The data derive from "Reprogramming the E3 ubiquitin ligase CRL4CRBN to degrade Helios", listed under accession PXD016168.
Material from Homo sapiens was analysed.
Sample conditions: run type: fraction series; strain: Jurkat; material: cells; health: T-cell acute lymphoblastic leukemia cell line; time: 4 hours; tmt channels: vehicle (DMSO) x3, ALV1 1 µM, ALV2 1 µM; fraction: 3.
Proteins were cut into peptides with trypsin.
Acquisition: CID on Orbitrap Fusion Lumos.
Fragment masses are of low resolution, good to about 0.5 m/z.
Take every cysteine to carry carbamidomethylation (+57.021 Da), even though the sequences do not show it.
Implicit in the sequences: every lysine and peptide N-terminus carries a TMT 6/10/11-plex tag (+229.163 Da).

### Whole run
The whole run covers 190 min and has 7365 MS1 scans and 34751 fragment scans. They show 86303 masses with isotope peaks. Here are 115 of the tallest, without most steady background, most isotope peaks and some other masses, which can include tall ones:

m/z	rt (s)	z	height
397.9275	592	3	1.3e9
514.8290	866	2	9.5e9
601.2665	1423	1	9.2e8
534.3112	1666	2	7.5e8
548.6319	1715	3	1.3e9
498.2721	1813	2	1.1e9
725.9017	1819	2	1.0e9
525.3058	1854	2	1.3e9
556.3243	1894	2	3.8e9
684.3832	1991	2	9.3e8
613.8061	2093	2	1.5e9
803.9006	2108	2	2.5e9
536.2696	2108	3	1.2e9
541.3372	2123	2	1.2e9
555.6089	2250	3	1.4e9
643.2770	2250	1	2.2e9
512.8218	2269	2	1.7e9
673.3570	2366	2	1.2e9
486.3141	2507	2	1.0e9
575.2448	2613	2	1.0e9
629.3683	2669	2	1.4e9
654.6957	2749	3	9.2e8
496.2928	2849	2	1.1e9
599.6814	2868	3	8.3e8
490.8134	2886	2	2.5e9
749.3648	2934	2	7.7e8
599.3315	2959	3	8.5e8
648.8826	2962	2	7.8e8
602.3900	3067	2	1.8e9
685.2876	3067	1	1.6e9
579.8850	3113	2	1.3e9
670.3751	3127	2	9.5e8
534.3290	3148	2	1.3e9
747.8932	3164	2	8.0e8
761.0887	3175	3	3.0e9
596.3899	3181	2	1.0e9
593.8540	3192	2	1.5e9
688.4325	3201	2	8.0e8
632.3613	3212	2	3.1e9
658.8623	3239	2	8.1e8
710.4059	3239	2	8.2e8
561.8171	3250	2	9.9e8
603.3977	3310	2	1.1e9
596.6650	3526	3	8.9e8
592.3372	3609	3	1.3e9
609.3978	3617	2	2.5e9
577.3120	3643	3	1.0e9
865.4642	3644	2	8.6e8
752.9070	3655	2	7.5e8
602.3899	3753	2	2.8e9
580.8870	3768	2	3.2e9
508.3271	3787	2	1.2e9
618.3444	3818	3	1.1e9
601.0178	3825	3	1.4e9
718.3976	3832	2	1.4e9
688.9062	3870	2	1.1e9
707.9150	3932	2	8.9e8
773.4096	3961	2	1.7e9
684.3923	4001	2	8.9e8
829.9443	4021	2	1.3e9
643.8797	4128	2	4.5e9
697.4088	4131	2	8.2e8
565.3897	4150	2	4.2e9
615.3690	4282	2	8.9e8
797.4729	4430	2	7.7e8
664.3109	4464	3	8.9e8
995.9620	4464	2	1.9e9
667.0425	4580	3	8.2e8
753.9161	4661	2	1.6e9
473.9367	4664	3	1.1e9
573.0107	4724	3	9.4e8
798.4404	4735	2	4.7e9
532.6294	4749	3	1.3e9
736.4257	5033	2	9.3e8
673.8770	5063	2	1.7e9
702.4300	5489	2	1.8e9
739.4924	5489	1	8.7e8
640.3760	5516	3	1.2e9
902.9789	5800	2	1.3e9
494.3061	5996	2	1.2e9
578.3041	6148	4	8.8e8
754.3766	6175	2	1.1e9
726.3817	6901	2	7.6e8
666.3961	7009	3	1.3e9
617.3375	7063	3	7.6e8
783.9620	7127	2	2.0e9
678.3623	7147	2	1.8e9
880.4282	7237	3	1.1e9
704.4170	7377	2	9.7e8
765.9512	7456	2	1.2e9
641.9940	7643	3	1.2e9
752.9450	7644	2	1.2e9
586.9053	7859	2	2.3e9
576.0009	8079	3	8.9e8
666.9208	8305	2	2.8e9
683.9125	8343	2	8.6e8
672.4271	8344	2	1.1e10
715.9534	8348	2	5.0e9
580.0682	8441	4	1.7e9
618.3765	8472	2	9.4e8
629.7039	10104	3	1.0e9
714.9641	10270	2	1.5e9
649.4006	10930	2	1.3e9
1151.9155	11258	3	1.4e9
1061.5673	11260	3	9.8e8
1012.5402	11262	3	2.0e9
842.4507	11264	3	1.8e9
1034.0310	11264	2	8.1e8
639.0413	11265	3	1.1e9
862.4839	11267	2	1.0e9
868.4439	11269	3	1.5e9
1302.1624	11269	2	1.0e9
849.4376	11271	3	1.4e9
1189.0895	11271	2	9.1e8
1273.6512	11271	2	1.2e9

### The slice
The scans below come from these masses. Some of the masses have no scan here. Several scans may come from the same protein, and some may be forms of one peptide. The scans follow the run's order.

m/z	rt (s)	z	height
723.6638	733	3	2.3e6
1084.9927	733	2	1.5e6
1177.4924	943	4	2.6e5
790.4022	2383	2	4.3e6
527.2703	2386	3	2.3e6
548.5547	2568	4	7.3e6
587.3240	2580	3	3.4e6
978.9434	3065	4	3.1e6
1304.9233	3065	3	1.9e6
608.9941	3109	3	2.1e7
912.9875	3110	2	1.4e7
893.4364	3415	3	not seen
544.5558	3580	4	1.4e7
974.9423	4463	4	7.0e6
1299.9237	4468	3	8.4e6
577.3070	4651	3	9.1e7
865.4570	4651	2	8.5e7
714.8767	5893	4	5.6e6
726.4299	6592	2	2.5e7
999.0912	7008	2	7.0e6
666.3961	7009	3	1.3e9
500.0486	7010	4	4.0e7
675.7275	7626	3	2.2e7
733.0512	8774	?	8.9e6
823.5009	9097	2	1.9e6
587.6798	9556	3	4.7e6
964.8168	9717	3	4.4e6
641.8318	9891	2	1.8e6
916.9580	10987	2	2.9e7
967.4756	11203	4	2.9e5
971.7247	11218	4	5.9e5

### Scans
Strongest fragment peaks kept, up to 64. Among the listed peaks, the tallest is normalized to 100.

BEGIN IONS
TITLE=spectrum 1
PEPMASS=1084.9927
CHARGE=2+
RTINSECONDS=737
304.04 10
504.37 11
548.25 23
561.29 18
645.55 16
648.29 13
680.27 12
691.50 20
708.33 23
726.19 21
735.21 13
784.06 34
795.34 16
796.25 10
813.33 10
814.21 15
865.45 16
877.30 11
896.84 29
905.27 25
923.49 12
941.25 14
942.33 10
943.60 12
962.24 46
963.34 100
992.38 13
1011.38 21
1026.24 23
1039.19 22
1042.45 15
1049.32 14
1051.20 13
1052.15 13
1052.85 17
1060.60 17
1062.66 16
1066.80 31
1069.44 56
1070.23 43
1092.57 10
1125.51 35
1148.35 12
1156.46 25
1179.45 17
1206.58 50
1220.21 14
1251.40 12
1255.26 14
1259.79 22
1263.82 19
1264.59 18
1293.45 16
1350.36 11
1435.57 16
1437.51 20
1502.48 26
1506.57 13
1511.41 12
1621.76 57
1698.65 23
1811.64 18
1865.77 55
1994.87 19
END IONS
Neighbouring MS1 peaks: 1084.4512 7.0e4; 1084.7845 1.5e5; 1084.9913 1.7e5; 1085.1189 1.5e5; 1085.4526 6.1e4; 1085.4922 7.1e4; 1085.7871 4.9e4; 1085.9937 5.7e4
Likeliest peptide: QLSSSSGNTDTQADEDER (prob. 99%)
From: CAP-Gly domain-containing linker protein 1 (CLIP1, P30622)
Peak identities: y8 (963.34), b14 (1621.76), b16 (1865.77), b10 (1206.58), y4 (548.25), y16 (1698.65), y13 (1437.51), b17 (1994.87), y17 (1811.64), y10 (1179.45), b12 (1435.57), y11 (1293.45), y14-H2O or b13 (1506.57), y2 (304.04)

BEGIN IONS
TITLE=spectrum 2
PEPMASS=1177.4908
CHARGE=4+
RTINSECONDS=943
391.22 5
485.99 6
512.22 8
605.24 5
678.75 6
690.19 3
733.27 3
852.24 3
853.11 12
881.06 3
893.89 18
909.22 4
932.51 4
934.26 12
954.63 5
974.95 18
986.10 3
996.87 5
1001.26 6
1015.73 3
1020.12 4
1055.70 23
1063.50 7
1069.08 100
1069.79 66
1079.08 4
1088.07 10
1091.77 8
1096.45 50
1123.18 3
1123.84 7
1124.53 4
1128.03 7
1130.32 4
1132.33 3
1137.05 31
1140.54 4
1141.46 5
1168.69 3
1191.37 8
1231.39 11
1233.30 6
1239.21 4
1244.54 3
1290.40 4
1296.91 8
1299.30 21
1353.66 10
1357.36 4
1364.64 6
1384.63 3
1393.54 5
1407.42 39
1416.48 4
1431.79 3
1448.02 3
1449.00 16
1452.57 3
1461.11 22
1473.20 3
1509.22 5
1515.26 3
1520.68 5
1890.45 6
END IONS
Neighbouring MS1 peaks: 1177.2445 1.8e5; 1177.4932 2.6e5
Likeliest peptide: no peptide assigned

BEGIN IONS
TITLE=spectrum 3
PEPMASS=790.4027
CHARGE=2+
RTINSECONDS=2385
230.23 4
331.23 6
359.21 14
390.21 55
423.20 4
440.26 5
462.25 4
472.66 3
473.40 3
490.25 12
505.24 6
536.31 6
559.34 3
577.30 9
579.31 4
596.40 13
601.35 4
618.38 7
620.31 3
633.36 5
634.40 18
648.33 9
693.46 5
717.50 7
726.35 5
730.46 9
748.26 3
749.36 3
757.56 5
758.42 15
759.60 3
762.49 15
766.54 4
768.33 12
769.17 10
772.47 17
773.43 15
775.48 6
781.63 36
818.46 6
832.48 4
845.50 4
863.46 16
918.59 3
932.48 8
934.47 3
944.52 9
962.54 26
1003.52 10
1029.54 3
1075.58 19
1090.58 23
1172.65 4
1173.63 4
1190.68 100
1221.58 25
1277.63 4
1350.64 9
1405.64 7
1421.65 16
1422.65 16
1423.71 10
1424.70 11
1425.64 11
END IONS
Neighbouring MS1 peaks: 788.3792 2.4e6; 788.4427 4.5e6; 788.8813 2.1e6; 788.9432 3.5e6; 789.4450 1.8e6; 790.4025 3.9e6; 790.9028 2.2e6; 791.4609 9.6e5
Likeliest peptide: EMSANTVLDSQR (prob. 99%)
From: Poly(A) polymerase gamma (PAPOLG, Q9BWT3)
Peak identities: b9 (1190.68), y3 (390.21), p-H2O++ (781.63), b7 (962.54), y11 (1221.58), y10 (1090.58), b8 (1075.58), b6 (863.46), b5 (762.49), b1 (359.21), b2 (490.25), y9 (1003.52), b4 (648.33), b7-H2O (944.52), b3 (577.30), y8 (932.48), b11 (1405.64), y5 (618.38), y6 (717.50), a1 (331.23), y4 (505.24), y7 (818.46), b10 (1277.63), b9-NH3 (1173.63), b6-H2O (845.50), y5-NH3 (601.35), a2 (462.25), b9-H2O (1172.65), a4 (620.31), a7 (934.47), b3-H2O (559.34)

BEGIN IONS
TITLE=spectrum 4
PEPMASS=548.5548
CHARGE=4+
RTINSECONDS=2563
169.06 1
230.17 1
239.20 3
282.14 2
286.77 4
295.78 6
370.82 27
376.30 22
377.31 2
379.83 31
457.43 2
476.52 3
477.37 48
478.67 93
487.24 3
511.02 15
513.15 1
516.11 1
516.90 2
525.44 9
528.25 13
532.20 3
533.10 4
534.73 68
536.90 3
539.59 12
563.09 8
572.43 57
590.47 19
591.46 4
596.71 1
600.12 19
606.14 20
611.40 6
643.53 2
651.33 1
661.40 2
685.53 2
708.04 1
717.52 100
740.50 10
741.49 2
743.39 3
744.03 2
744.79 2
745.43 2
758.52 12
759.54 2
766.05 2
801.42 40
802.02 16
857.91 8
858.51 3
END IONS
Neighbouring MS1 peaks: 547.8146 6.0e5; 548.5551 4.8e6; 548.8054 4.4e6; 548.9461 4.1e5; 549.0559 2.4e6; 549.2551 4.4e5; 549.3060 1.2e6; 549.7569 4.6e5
Likeliest peptide: ELLSM[Oxidation]HHQPDPALTK (prob. 99%)
From: Ubiquitin carboxyl-terminal hydrolase 24 (USP24, Q9UPU5)
Peak identities: b10++ (717.52), b10+++ or b6++ (478.67), b12+++ (534.73), b13+++ or y3-H2O (572.43), y2 (477.37), b12++ (801.42), y5++ (379.83), y1 (376.30), y3 (590.47), b11+++ (511.02), y5 (758.52), y5-H2O (740.50), b13++ (857.91), b8++ (611.40), y3++ (295.78), y3 13C (591.46), y2++ (239.20), y5 13C (759.54), y4-H2O (643.53), y1 13C (377.31), y5-H2O 13C (741.49)

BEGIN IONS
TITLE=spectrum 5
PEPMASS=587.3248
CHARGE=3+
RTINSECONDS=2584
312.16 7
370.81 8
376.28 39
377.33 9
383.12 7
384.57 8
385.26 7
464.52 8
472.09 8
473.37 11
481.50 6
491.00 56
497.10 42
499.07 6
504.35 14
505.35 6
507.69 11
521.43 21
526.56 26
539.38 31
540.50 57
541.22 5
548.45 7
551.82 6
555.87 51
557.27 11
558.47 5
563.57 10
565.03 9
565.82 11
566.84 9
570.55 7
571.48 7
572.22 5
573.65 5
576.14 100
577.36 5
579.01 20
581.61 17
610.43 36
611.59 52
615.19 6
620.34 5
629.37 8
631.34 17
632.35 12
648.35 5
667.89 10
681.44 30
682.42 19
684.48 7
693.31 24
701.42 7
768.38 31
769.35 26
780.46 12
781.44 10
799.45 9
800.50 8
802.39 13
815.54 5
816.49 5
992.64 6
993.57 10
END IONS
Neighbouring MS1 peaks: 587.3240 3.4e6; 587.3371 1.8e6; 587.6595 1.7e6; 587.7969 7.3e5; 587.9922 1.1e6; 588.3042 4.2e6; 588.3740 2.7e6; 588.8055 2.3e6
Likeliest peptide: CLQHPDVAAYK (prob. 99%)
From: Catenin alpha-1 (CTNNA1, P35221)
Peak identities: b8++ (576.14), b7++ (540.50), b6++ (491.00), b9++ (611.59), y7++ (497.10), y1 (376.28), y3 (610.43), b4 (768.38), y2 (539.38), y4 (681.44), b10++ (693.31), y2-H2O (521.43), b3 (631.34), p-H2O+++ (581.61), y5 (780.46), y1 13C (377.33), y9++ (629.37), y7 (992.64)

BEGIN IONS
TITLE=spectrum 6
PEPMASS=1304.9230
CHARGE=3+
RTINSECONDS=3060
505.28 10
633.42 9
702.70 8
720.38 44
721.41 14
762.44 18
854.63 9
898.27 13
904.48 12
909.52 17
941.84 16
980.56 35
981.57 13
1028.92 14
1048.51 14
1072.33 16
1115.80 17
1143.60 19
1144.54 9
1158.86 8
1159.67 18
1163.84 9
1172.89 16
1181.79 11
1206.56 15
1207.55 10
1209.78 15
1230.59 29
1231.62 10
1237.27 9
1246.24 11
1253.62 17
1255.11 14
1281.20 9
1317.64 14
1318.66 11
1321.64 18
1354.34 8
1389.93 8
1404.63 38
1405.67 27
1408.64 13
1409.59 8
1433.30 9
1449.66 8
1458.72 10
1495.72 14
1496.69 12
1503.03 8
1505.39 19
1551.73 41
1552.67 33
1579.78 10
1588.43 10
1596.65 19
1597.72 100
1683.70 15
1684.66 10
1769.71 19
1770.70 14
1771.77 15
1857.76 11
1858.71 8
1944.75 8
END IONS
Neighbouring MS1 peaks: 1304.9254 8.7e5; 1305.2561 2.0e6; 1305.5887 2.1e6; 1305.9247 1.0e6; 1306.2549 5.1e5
Likeliest peptide: TSGSGTPSGSSADSSTSSSSSSSGVFSSSYAM[Oxidation]EQEK (prob. 99%)
From: Ubiquitin carboxyl-terminal hydrolase 24 (USP24, Q9UPU5)
Peak identities: b6 (720.38), y11 (1551.73), y10 (1404.63), y6 (980.56), y11 13C (1552.67), y8 (1230.59), y10 13C (1405.67), y28++ (1505.39), b16 (1596.65), y7 (1143.60), b35++ (1769.71), y4 (762.44), b13 (1321.64), y5 (909.52), y19++ (1115.80), y18++ (1072.33), b12 (1206.56), b17 (1683.70), y21++ (1209.78), b26++ (1255.11), b6 13C (721.41), b15 (1495.72), b10 (1048.51), y9 (1317.64), b14 (1408.64), y6 13C (981.57), b8 (904.48), b15 13C (1496.69), b19 (1857.76), b25++ (1181.79), y9 13C (1318.66), b26-H2O++ (1246.24), b17 13C (1684.66), b12 13C (1207.55), y2 (505.28), y8 13C (1231.62), y26++ (1433.30), y7 13C (1144.54), y13++ (854.63), y3 (633.42), b20 (1944.75), b14 13C (1409.59), y24++ (1354.34), y25++ (1389.93), b19 13C (1858.71)

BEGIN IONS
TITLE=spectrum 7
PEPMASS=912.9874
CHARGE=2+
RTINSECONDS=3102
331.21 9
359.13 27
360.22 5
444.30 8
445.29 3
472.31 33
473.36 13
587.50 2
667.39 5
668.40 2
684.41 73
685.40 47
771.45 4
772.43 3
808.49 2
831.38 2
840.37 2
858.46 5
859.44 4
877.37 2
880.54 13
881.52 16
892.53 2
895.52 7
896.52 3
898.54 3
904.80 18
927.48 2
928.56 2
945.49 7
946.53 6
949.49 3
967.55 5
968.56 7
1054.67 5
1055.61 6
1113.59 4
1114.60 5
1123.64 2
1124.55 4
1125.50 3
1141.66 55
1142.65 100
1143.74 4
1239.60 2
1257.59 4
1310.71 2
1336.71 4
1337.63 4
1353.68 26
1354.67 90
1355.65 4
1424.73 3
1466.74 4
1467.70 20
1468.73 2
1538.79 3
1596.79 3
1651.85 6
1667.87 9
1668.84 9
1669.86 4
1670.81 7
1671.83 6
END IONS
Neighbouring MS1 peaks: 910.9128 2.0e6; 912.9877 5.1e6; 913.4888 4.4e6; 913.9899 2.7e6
Likeliest peptide: ELPDSSSPVPANNIR (prob. 99%)
From: Poly(A) polymerase gamma (PAPOLG, Q9BWT3)
Peak identities: y6 or b4 (684.41), y11 (1141.66), b2 (472.31), b1 (359.13), y13 (1353.68), p-NH3++ (904.80), y8 (880.54), b2 13C (473.36), a1 (331.21), a2 (444.30), b7 (945.49), b1 13C (360.22), y9 (967.55), b6 (858.46), y10 (1054.67), y14 (1466.74), a9 (1113.59), b5 (771.45), y13-NH3 (1336.71), y9-H2O (949.49), b7-H2O (927.48), y12-NH3 (1239.60), b6-H2O (840.37), y5 (587.50)

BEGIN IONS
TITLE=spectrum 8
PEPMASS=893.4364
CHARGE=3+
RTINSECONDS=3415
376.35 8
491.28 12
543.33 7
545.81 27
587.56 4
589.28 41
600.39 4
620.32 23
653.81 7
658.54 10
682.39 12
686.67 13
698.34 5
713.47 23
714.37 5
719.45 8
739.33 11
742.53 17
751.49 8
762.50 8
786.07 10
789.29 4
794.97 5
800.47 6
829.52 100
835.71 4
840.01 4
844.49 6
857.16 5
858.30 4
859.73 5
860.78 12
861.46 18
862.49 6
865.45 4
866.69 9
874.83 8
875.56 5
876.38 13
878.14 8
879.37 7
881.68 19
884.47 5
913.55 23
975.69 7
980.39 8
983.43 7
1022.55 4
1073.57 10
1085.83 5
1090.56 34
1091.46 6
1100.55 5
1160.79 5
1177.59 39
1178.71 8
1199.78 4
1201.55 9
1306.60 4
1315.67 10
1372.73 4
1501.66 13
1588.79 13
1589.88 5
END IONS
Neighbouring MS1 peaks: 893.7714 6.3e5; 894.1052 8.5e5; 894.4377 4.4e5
Likeliest peptide: QGQGLSLCQNGESPNCVEDK (prob. 99%)
From: Transcription factor IIIA (GTF3A, Q92664)
Peak identities: y8++ (589.28), y8 (1177.59), y7 (1090.56), y7++ (545.81), y3 (620.32), b5 (713.47), b7 (913.55), y5-H2O (861.46), b12-H2O++ (742.53), b13 (1588.79), b12 (1501.66), b11++ (686.67), y10++ (682.39), y2 (491.28), y11++ (739.33), b10++ (658.54), b13-H2O++ (786.07), b10 (1315.67), b8 (1073.57), b9 (1201.55), y8 13C (1178.71), b12++ (751.49), y4 (719.45), b16++ (980.39), y1 (376.35), y15++ (983.43), b3 (543.33), y9++ (653.81), y7 13C (1091.46), b6 (800.47), b13 13C (1589.88), b5 13C (714.37), y9 (1306.60), b11 (1372.73), b4 (600.39)

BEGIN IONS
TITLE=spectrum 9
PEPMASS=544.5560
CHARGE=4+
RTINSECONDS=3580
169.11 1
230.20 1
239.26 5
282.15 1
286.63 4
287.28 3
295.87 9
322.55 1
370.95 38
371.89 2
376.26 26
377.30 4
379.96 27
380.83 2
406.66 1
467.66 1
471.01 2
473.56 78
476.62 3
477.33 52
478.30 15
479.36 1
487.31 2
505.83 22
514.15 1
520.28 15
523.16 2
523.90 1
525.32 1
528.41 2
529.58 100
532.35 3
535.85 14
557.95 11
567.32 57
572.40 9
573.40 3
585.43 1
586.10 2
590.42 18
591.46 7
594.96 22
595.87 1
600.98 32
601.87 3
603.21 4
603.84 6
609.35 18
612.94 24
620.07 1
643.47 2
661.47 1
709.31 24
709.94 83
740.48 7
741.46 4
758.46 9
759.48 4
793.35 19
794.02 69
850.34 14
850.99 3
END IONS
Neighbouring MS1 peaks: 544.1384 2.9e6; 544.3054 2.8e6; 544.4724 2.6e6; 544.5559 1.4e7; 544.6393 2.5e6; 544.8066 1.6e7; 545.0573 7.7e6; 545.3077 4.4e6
Compared with scan 4, the neutral mass is about 16.00 Da lighter. The peaks in common include scan 4's y1, y2, y2++, y3, y3++, y5 and y5++. Moved by the same mass, divided by the ion's charge: scan 4's b8++ to 603.21, b10++ to 709.31, b11+++ to 505.83, b12++ to 793.35, b12+++ to 529.58.
Likeliest peptide: ELLSMHHQPDPALTK (prob. 99%)
From: Ubiquitin carboxyl-terminal hydrolase 24 (USP24, Q9UPU5)
Peak identities: b12+++ (529.58), b10+++ (473.56), b13+++ or b3-H2O (567.32), y2 (477.33), b14+++ (600.98), y5++ (379.96), y1 (376.26), b10++ (709.31), b11+++ (505.83), b12++ (793.35), y9-H2O++ (609.35), y3 (590.42), y2 13C (478.30), b13++ (850.34), y3-H2O (572.40), y5 (758.46), y3++ (295.87), y3 13C (591.46), y5-H2O (740.48), y2++ (239.26), y1 13C (377.30), y5 13C (759.48), b8++ (603.21)

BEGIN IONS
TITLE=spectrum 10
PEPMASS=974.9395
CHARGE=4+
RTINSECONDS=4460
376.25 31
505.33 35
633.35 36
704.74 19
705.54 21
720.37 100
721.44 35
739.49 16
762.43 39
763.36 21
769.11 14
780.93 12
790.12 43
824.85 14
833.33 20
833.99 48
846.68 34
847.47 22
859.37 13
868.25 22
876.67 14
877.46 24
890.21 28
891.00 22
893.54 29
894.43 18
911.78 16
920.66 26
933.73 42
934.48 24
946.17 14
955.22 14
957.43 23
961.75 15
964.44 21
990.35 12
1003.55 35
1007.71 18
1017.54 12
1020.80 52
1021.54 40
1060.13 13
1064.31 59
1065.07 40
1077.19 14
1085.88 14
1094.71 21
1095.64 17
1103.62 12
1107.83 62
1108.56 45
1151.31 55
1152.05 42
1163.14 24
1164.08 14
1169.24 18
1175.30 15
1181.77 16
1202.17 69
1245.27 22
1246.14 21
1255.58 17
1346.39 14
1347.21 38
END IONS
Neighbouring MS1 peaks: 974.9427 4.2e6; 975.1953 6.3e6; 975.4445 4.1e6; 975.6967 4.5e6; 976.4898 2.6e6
Against scan 6, the neutral mass is about 16.02 Da lighter. Recurring here: that scan's b6, b25++, y2, y3 and y4. Shifted by that mass, divided by the ion's charge: that scan's y5 to 893.54, y6 to 964.44, y13++ to 846.68, y18++ to 1064.31, y19++ to 1107.83.
Likeliest peptide: TSGSGTPSGSSADSSTSSSSSSSGVFSSSYAMEQEK (prob. 90%)
From: Ubiquitin carboxyl-terminal hydrolase 24 (USP24, Q9UPU5)
Peak identities: b6 (720.37), y19++ (1107.83), y18++ (1064.31), y20++ (1151.31), y15++ (933.73), y4 (762.43), y3 (633.35), y2 (505.33), b6 13C (721.44), y13++ (846.68), y1 (376.25), y5 (893.54), y22++ (1245.27), y6 (964.44), y4 13C (763.36), b23-H2O++ (1094.71), y5 13C (894.43), b25++ (1181.77), y24++ (1346.39), b22++ (1060.13), b23++ (1103.62)

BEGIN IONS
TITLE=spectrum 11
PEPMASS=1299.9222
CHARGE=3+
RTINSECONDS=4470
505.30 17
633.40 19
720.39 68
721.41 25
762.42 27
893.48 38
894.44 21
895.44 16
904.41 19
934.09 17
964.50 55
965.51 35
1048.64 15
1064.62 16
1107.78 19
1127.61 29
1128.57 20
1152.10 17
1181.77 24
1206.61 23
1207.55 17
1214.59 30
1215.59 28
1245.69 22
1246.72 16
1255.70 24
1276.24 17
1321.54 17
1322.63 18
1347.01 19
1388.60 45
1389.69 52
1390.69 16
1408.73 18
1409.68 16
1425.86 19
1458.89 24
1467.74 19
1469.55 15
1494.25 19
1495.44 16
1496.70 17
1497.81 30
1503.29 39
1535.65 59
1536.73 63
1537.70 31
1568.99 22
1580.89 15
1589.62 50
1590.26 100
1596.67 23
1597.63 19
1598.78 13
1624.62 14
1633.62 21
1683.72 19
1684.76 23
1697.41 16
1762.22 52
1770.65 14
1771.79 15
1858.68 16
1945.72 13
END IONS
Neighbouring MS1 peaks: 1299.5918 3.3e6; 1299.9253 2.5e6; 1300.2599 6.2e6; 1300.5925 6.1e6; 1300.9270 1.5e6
Likeliest peptide: no reliable match

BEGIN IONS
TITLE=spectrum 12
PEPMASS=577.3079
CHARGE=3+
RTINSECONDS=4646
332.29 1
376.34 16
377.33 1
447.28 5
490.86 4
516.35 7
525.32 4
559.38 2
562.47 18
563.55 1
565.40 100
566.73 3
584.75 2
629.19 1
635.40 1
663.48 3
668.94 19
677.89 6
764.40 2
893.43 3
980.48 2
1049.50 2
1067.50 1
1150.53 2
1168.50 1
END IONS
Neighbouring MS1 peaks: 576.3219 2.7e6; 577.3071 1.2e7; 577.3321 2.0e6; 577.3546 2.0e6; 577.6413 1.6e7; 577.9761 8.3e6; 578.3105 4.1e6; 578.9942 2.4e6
Likeliest peptide: EIYEESSTWK (prob. 99%)
From: Molybdopterin synthase catalytic subunit (MOCS2, O96007)
Peak identities: b9-H2O++ (668.94), y2 (562.47), y1 (376.34), b5++ (447.28), b7-H2O++ (525.32), b6++ (490.86), y3 (663.48), b5 (893.43), b6 (980.48), b4 (764.40), b8 (1168.50), y2 13C (563.55), b7 (1067.50), y1 13C (377.33), b3 (635.40)

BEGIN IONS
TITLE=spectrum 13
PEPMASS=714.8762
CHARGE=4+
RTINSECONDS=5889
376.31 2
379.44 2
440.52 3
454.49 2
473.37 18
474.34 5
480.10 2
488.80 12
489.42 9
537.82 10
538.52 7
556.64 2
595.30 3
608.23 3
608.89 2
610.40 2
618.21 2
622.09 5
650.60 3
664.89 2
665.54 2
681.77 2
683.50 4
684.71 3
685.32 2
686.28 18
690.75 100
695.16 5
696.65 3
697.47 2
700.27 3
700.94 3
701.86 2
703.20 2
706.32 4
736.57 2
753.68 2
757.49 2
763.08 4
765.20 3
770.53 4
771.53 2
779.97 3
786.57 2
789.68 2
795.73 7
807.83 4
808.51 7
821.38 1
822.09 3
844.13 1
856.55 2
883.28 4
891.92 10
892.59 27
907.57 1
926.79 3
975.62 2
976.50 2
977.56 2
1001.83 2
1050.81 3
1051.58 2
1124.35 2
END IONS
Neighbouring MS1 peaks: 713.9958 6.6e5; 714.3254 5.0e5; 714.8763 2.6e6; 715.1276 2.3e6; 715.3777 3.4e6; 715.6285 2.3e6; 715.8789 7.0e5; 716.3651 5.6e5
Likeliest peptide: IILNSHS[Phospho]PAGSAAISQQDFHPK (prob. 98%)
From: Ubiquitin carboxyl-terminal hydrolase 24 (USP24, Q9UPU5)
Peak identities: p-H3PO4++++ (690.75), y2 (473.37), b7-H3PO4++ (488.80), y15++ (891.92), y2 13C (474.34), b5 (770.53), b4 (683.50), b7-H3PO4 (976.50), b18-H3PO4++ (1001.83), y4 (757.49), y1 (376.31), b5 13C (771.53), b7-H3PO4 13C (977.56)

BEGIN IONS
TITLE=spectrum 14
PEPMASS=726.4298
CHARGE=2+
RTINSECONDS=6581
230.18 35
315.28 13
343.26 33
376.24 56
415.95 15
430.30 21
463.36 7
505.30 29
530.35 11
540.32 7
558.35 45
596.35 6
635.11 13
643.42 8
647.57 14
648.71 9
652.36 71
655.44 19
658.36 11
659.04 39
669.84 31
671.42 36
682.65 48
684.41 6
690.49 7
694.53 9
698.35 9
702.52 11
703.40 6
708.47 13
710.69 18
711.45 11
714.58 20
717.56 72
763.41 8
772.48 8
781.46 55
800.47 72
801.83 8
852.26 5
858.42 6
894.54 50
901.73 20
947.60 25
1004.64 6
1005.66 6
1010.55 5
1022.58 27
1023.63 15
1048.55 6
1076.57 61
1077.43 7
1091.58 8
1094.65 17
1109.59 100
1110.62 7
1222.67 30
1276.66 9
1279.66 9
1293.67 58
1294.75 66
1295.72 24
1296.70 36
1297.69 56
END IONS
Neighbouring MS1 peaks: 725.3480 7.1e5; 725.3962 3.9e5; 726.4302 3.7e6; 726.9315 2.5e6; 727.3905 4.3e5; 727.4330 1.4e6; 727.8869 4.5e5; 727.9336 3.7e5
Likeliest peptide: LSQLEFEK (prob. 99%)
From: Protein Daple (CCDC88C, Q9P219)
Peak identities: y7 (1109.59), p-H2O++ (717.56), b5 (800.47), y3 (652.36), b7 (1076.57), y1 (376.24), y4 (781.46), y5 (894.54), b3 (558.35), b4 (671.42), b1 (343.26), y2 (505.30), y6 (1022.58), b6 (947.60), b2 (430.30), y6 13C (1023.63), a1 (315.28), a3 (530.35), a4 (643.42), y7-H2O (1091.58), a5 (772.48), y4-H2O (763.41), b3-H2O (540.32), y7 13C (1110.62), b7 13C (1077.43), y6-H2O (1004.64), a7 (1048.55)

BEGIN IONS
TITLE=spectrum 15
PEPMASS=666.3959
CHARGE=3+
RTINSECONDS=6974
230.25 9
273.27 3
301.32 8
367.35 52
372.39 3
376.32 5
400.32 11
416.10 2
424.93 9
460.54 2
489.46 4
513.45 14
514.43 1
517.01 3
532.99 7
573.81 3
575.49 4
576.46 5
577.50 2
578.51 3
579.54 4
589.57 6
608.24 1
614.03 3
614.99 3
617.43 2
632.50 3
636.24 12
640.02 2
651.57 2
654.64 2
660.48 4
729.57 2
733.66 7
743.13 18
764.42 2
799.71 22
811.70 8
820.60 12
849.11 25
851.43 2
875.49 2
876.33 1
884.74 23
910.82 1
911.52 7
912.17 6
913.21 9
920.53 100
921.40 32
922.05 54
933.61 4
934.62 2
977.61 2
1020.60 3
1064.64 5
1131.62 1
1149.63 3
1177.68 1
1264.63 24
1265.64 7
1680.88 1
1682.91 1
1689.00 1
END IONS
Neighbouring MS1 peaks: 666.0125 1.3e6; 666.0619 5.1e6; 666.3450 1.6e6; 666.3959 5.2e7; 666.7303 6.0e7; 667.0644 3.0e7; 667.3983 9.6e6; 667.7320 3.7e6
Likeliest peptide: AVLFCLSEDKK (prob. 99%)
From: Cofilin-1 (CFL1, P23528)
Peak identities: y2++ (367.35), y10++ (849.11), b9 (1264.63), y9++ (799.71), y8++ (743.13), b3 (513.45), b5 (820.60), b2 (400.32), y3++ (424.93), b1 (301.32), b10++ (811.70), b9 13C (1265.64), y2 (733.66), y5++ (532.99), y6++ (589.57), y1 (376.32), y5 (1064.64), b6 (933.61), b8++ (575.49), y4++ (489.46), b8 (1149.63), a1 (273.27), a2 (372.39), b7 (1020.60), a4 (632.50), y4 (977.61), b6 13C (934.62), b3 13C (514.43)

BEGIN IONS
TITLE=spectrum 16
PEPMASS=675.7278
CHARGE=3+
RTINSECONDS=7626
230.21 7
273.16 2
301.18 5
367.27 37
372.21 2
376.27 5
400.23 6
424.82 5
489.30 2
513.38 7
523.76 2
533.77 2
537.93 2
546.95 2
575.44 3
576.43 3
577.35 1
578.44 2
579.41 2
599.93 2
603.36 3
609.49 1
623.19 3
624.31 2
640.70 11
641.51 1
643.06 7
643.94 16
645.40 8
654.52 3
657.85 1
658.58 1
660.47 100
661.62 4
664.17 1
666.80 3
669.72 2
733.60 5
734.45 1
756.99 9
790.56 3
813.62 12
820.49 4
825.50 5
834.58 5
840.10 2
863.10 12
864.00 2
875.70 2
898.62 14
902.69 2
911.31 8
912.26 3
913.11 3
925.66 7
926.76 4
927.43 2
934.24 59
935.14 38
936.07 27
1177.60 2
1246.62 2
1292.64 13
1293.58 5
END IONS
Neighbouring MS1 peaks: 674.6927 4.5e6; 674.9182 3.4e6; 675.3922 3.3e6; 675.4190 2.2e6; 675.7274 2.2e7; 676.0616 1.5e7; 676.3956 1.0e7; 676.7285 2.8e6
Compared with scan 15, the neutral mass is about 28.00 Da heavier. The peaks in common include scan 15's b2, b3, b5, y1, y2, y2++, y3++ and y4++. Moved by the same mass, divided by the ion's charge: that scan's b8 to 1177.60, b9 to 1292.64, b10++ to 825.50, y5++ to 546.95, y6++ to 603.36.
Likeliest peptide: AVLFCLS[Formyl]EDKK (prob. 90%)
From: Cofilin-1 (CFL1, P23528)
Peak identities: b4 (660.47), y2++ (367.27), b9 (1292.64), y9++ (813.62), y10++ (863.10), y8++ (756.99), b3 (513.38), b2 (400.23), y3++ (424.82), b1 (301.18), b10++ (825.50), y2 (733.60), b9 13C (1293.58), y1 (376.27), b5 (820.49), b4 13C (661.62), y6++ (603.36), y4++ (489.30), y5++ (546.95), b8 (1177.60), y2 13C (734.45)

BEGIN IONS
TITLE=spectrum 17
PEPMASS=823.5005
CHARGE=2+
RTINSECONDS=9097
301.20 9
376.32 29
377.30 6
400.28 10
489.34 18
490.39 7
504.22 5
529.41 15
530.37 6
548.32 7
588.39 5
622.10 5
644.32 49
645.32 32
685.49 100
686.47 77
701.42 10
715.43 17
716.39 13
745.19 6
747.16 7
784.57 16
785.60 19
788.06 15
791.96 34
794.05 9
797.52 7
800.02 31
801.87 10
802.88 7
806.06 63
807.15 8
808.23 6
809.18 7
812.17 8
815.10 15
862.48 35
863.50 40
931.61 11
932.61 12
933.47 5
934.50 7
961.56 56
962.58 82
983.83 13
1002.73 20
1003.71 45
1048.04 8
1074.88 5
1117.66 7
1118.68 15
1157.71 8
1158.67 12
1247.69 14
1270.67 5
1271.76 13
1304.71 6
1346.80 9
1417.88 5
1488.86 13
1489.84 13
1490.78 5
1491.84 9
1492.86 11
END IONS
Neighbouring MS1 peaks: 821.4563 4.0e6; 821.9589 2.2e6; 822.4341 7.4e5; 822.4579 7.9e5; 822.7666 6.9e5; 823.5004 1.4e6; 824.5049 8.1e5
Likeliest peptide: AVEDAFVPVIK (prob. 99%)
From: Poly(A) polymerase gamma (PAPOLG, Q9BWT3)
Peak identities: y4 (685.49), b7 (961.56), b4 (644.32), b6 (862.48), y1 (376.32), y7 (1002.73), y2 (489.34), b5 (715.43), y5 (784.57), b3 (529.41), y6 (931.61), b2 (400.28), b1 (301.20), b9 (1157.71), y8 (1117.66), y2 13C (490.39), y1 13C (377.30), b3 13C (530.37), y3 (588.39), b10 (1270.67)

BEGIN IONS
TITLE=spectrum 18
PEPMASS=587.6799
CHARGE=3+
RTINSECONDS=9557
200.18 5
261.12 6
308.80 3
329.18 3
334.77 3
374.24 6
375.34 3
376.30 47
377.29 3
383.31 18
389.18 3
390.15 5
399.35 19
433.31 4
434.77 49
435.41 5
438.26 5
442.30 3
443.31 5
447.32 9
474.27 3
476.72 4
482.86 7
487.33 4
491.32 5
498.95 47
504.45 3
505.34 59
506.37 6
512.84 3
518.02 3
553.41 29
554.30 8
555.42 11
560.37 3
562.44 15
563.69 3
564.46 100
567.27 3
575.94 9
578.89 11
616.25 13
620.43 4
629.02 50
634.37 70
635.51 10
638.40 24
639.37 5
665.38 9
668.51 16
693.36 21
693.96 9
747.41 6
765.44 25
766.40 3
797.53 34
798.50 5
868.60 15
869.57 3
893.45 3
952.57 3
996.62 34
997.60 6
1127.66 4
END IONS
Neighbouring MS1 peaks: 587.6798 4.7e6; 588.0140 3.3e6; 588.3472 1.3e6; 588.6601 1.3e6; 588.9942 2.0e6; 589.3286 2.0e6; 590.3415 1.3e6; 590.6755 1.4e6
Likeliest peptide: IVLLEAQMEEK (prob. 99%)
From: Protein Daple (CCDC88C, Q9P219)
Peak identities: b8++ (564.46), y3 (634.37), y2 (505.34), b9++ (629.02), b6++ (434.77), y1 (376.30), b7++ (498.95), b5 (797.53), b7 (996.62), y4 (765.44), b10++ (693.36), b5++ (399.35), y4++ (383.31), b4 (668.51), b6 (868.60), b3 (555.42), y3 13C (635.51), y5++ (447.32), y6++ (482.86), y4-H2O (747.41), b7 13C (997.60), y2 13C (506.37), b5 13C (798.50), y5-H2O++ (438.26), y2-H2O (487.33), b8 (1127.66), b2 (442.30), y1 13C (377.29), y4 13C (766.40), y5 (893.45), b6 13C (869.57)

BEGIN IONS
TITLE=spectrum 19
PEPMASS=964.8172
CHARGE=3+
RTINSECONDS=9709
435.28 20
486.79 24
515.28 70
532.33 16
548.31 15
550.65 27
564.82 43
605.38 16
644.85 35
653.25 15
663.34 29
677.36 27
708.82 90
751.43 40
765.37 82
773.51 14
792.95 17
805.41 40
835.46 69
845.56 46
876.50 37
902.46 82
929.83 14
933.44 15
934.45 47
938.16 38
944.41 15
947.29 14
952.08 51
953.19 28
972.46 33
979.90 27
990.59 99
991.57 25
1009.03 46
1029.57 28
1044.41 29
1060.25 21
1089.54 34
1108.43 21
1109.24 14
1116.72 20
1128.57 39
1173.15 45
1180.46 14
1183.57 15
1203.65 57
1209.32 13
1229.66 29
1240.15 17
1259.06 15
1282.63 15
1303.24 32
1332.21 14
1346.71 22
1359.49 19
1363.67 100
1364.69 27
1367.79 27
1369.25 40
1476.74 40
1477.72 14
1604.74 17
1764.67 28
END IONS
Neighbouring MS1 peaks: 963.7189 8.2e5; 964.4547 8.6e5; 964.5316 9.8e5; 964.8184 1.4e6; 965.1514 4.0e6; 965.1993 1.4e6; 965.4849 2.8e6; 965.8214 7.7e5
Likeliest peptide: VFETEHGVCQLCNVNAQELFLR (prob. 99%)
From: DNA annealing helicase and endonuclease ZRANB3 (ZRANB3, Q5FWF4)
Peak identities: y11 (1363.67), y8 (990.59), b10++ (708.82), b11++ (765.37), b13++ (902.46), b7++ (515.28), b5 (835.46), y10 (1203.65), b14++ (952.08), b12++ (845.56), b15++ (1009.03), b18++ (1173.15), b8++ (564.82), y12 (1476.74), y6 (805.41), b8 (1128.57), y7 (876.50), b9++ (644.85), y9 (1089.54), b6 (972.46), b20++ (1303.24), b19++ (1229.66), b16++ (1044.41), b7 or y17++ (1029.57), y5 (677.36), y11 13C (1364.69), y8 13C (991.57), b6++ (486.79), b17++ (1108.43), y3 (435.28), b21++ (1359.49), y13 (1604.74), b3 (605.38), y4 (548.31), y21++ (1282.63), y12 13C (1477.72), y20++ (1209.32)

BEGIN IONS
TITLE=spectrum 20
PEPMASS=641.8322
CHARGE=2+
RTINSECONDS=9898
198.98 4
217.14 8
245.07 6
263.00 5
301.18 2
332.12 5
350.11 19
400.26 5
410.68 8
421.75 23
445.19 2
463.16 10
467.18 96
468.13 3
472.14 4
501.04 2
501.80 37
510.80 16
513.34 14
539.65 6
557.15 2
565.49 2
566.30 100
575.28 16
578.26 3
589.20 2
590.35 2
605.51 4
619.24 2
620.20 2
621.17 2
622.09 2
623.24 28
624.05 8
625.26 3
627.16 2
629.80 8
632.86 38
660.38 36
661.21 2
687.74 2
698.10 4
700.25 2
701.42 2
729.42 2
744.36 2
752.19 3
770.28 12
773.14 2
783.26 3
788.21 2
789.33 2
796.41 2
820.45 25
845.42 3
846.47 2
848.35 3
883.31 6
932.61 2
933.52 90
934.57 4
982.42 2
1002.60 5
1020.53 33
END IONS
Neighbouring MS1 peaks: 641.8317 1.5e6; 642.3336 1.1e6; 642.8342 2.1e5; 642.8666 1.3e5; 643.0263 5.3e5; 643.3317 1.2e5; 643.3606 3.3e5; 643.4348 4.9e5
Compared with scan 15, this peptide measures about 714.52 Da lighter. Recurring here: that scan's b1, b2, b3, b5, b6 and b7. Shifted by that mass: scan 15's y4 to 263.00 (y2 here), y5 to 350.11 (y3 here).
Likeliest peptide: AVLFCLSED (prob. 99%)
From: Cofilin-1 (CFL1, P23528)
Peak identities: b6 (933.52), p-H2O++ (632.86), b4 (660.38), b7 (1020.53), y5 (623.24), b5 (820.45), y3 (350.11), b3 (513.34), y6 (770.28), y4 (463.16), y5 13C (624.05), y7 (883.31), y2-H2O (245.07), y2 (263.00), b2 (400.26), b7-H2O (1002.60), y3-H2O (332.12), b6 13C (934.57), y6-H2O (752.19), y8 (982.42), b4 13C (661.21), y4-H2O (445.19), b1 (301.18)

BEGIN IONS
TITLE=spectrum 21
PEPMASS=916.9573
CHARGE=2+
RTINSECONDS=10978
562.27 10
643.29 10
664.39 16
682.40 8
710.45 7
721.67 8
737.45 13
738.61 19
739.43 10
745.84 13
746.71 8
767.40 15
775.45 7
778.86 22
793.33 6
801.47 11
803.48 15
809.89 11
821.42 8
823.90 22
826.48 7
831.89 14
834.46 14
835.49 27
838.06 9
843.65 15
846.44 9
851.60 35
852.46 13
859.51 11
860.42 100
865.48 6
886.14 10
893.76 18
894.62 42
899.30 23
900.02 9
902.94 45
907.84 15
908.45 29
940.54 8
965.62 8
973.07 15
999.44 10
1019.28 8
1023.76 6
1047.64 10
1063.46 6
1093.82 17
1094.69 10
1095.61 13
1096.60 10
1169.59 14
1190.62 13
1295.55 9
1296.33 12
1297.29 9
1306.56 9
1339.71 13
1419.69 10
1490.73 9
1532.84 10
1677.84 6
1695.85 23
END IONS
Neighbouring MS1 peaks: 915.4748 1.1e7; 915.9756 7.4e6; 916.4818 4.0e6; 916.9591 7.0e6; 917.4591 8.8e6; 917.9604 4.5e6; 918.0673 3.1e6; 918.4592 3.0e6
Likeliest peptide: none found

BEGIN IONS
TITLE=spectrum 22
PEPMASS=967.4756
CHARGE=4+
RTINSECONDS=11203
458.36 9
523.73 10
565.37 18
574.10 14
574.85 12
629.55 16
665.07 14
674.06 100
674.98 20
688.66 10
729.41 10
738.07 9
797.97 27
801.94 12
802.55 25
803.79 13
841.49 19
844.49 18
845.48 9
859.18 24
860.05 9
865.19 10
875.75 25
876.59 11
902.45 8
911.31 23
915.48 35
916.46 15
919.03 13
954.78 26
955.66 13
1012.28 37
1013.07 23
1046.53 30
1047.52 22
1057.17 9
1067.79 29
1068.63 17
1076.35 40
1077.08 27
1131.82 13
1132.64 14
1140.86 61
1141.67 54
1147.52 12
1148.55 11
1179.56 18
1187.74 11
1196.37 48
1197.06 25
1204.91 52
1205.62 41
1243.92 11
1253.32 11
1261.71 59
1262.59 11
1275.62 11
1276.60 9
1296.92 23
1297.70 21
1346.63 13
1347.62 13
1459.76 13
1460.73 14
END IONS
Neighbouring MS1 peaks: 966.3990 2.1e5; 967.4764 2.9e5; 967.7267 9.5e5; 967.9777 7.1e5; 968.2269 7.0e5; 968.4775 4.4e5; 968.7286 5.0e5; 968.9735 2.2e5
Likeliest peptide: QEELDAMTQALQEQDSAFGAVHAQMHAAVGQLGR (prob. 99%)
From: Protein PML (PML, P29590)
Peak identities: b10++ (674.06), y22++ (1140.86), y23++ (1204.91), y21++ (1076.35), y20++ (1012.28), b6 (915.48), b7 (1046.53), y19++ (954.78), b20++ (1197.06), y17++ (875.75), y25++ (1296.92), y18++ (911.31), b7 13C (1047.52), b5 (844.49), y6 (629.55), b6 13C (916.46), b11 13C (1460.73), b10 13C (1347.62), b11 (1459.76), b10 (1346.63), y16++ (801.94), b8 (1147.52), b9 (1275.62), b8 13C (1148.55), b4 (729.41), y14++ (738.07), b5 13C (845.48), b9 13C (1276.60)

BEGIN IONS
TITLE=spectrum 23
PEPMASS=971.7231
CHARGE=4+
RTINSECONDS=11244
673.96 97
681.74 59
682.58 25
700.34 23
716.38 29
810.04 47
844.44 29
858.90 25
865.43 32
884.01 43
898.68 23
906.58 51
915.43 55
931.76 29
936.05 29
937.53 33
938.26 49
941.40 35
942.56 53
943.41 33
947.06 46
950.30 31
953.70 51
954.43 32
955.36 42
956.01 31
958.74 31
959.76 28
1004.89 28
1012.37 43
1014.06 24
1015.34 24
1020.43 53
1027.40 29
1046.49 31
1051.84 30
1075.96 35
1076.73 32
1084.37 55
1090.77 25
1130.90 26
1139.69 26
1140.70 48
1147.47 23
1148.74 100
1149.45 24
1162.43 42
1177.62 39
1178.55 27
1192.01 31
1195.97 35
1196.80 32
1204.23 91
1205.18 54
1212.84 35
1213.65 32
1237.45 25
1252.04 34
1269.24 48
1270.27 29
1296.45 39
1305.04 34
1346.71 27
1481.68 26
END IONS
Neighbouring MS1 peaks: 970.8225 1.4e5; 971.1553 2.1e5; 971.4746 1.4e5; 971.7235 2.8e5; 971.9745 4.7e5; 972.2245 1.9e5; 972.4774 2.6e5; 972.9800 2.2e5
Likeliest peptide: QEELDAMTQALQEQDSAFGAVHAQM[Oxidation]HAAVGQLGR via the M+1 peak (prob. 75%); or QEELDAMTQALQEQDSAFGAVHAQ[Deamidated]M[Oxidation]HAAVGQLGR (prob. 10%)
The extra dalton could be deamidation or an isotope peak.
From: Protein PML (PML, P29590)
Peak identities, assuming the first: y22++ (1148.74), y21++ (1084.37), b6 (915.43), y20++ (1020.43), y24++ (1269.24), y23++ (1212.84), y25++ (1305.04), b7 (1046.49), b5 (844.44), b10 (1346.71), y22-H2O++ (1139.69), y29+++ (1014.06), b8 (1147.47), y7 (700.34)

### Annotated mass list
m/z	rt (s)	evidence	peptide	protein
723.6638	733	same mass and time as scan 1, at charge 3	QLSSSSGNTDTQADEDER	CLIP1
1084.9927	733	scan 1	QLSSSSGNTDTQADEDER	CLIP1
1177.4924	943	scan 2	unlabelled	-
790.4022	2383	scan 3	EMSANTVLDSQR	PAPOLG
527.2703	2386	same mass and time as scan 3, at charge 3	EMSANTVLDSQR	PAPOLG
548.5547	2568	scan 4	ELLSM[Oxidation]HHQPDPALTK	USP24
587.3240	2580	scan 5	CLQHPDVAAYK	CTNNA1
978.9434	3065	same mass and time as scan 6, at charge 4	TSGSGTPSGSSADSSTSSSSSSSGVFSSSYAM[Oxidation]EQEK	USP24
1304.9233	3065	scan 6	TSGSGTPSGSSADSSTSSSSSSSGVFSSSYAM[Oxidation]EQEK	USP24
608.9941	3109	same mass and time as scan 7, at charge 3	ELPDSSSPVPANNIR	PAPOLG
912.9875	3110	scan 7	ELPDSSSPVPANNIR	PAPOLG
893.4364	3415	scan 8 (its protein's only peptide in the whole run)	QGQGLSLCQNGESPNCVEDK	GTF3A (rests on one peptide)
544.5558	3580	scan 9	ELLSMHHQPDPALTK	USP24
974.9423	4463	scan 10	TSGSGTPSGSSADSSTSSSSSSSGVFSSSYAMEQEK	USP24
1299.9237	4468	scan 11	unlabelled	-
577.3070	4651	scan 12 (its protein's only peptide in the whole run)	EIYEESSTWK	MOCS2 (rests on one peptide)
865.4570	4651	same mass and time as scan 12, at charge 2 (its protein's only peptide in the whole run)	EIYEESSTWK	MOCS2 (rests on one peptide)
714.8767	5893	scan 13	IILNSHS[Phospho]PAGSAAISQQDFHPK	USP24
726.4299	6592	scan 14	LSQLEFEK	CCDC88C
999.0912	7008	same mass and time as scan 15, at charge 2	AVLFCLSEDKK	CFL1
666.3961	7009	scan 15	AVLFCLSEDKK	CFL1
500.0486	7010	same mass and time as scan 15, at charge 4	AVLFCLSEDKK	CFL1
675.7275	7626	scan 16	AVLFCLS[Formyl]EDKK	CFL1
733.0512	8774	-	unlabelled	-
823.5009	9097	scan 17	AVEDAFVPVIK	PAPOLG
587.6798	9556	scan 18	IVLLEAQMEEK	CCDC88C
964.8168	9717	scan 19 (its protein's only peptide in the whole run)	VFETEHGVCQLCNVNAQELFLR	ZRANB3 (rests on one peptide)
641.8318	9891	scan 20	AVLFCLSED	CFL1
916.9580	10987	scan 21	unlabelled	-
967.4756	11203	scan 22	QEELDAMTQALQEQDSAFGAVHAQMHAAVGQLGR	PML
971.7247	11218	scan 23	QEELDAMTQALQEQDSAFGAVHAQM[Oxidation]HAAVGQLGR via the M+1 peak (uncertain)	PML

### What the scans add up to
- Scans 3, 7 and 17: 3 peptides of Poly(A) polymerase gamma (PAPOLG, Q9BWT3). These scans cover residues 3-14, 147-157 and 710-724 of its 736 residues.
- Scans 4, 6, 9, 10 and 13: 3 peptides of Ubiquitin carboxyl-terminal hydrolase 24 (USP24, Q9UPU5). These scans cover residues 1034-1069, 1606-1627 and 1658-1672 of its 2620 residues.
- Scans 14 and 18: 2 peptides of Protein Daple (CCDC88C, Q9P219). These scans cover residues 606-613 and 979-989 of its 2028 residues.
- Scans 15, 16 and 20: 2 peptides of Cofilin-1 (CFL1, P23528). These scans cover residues 35-45 of its 166 residues.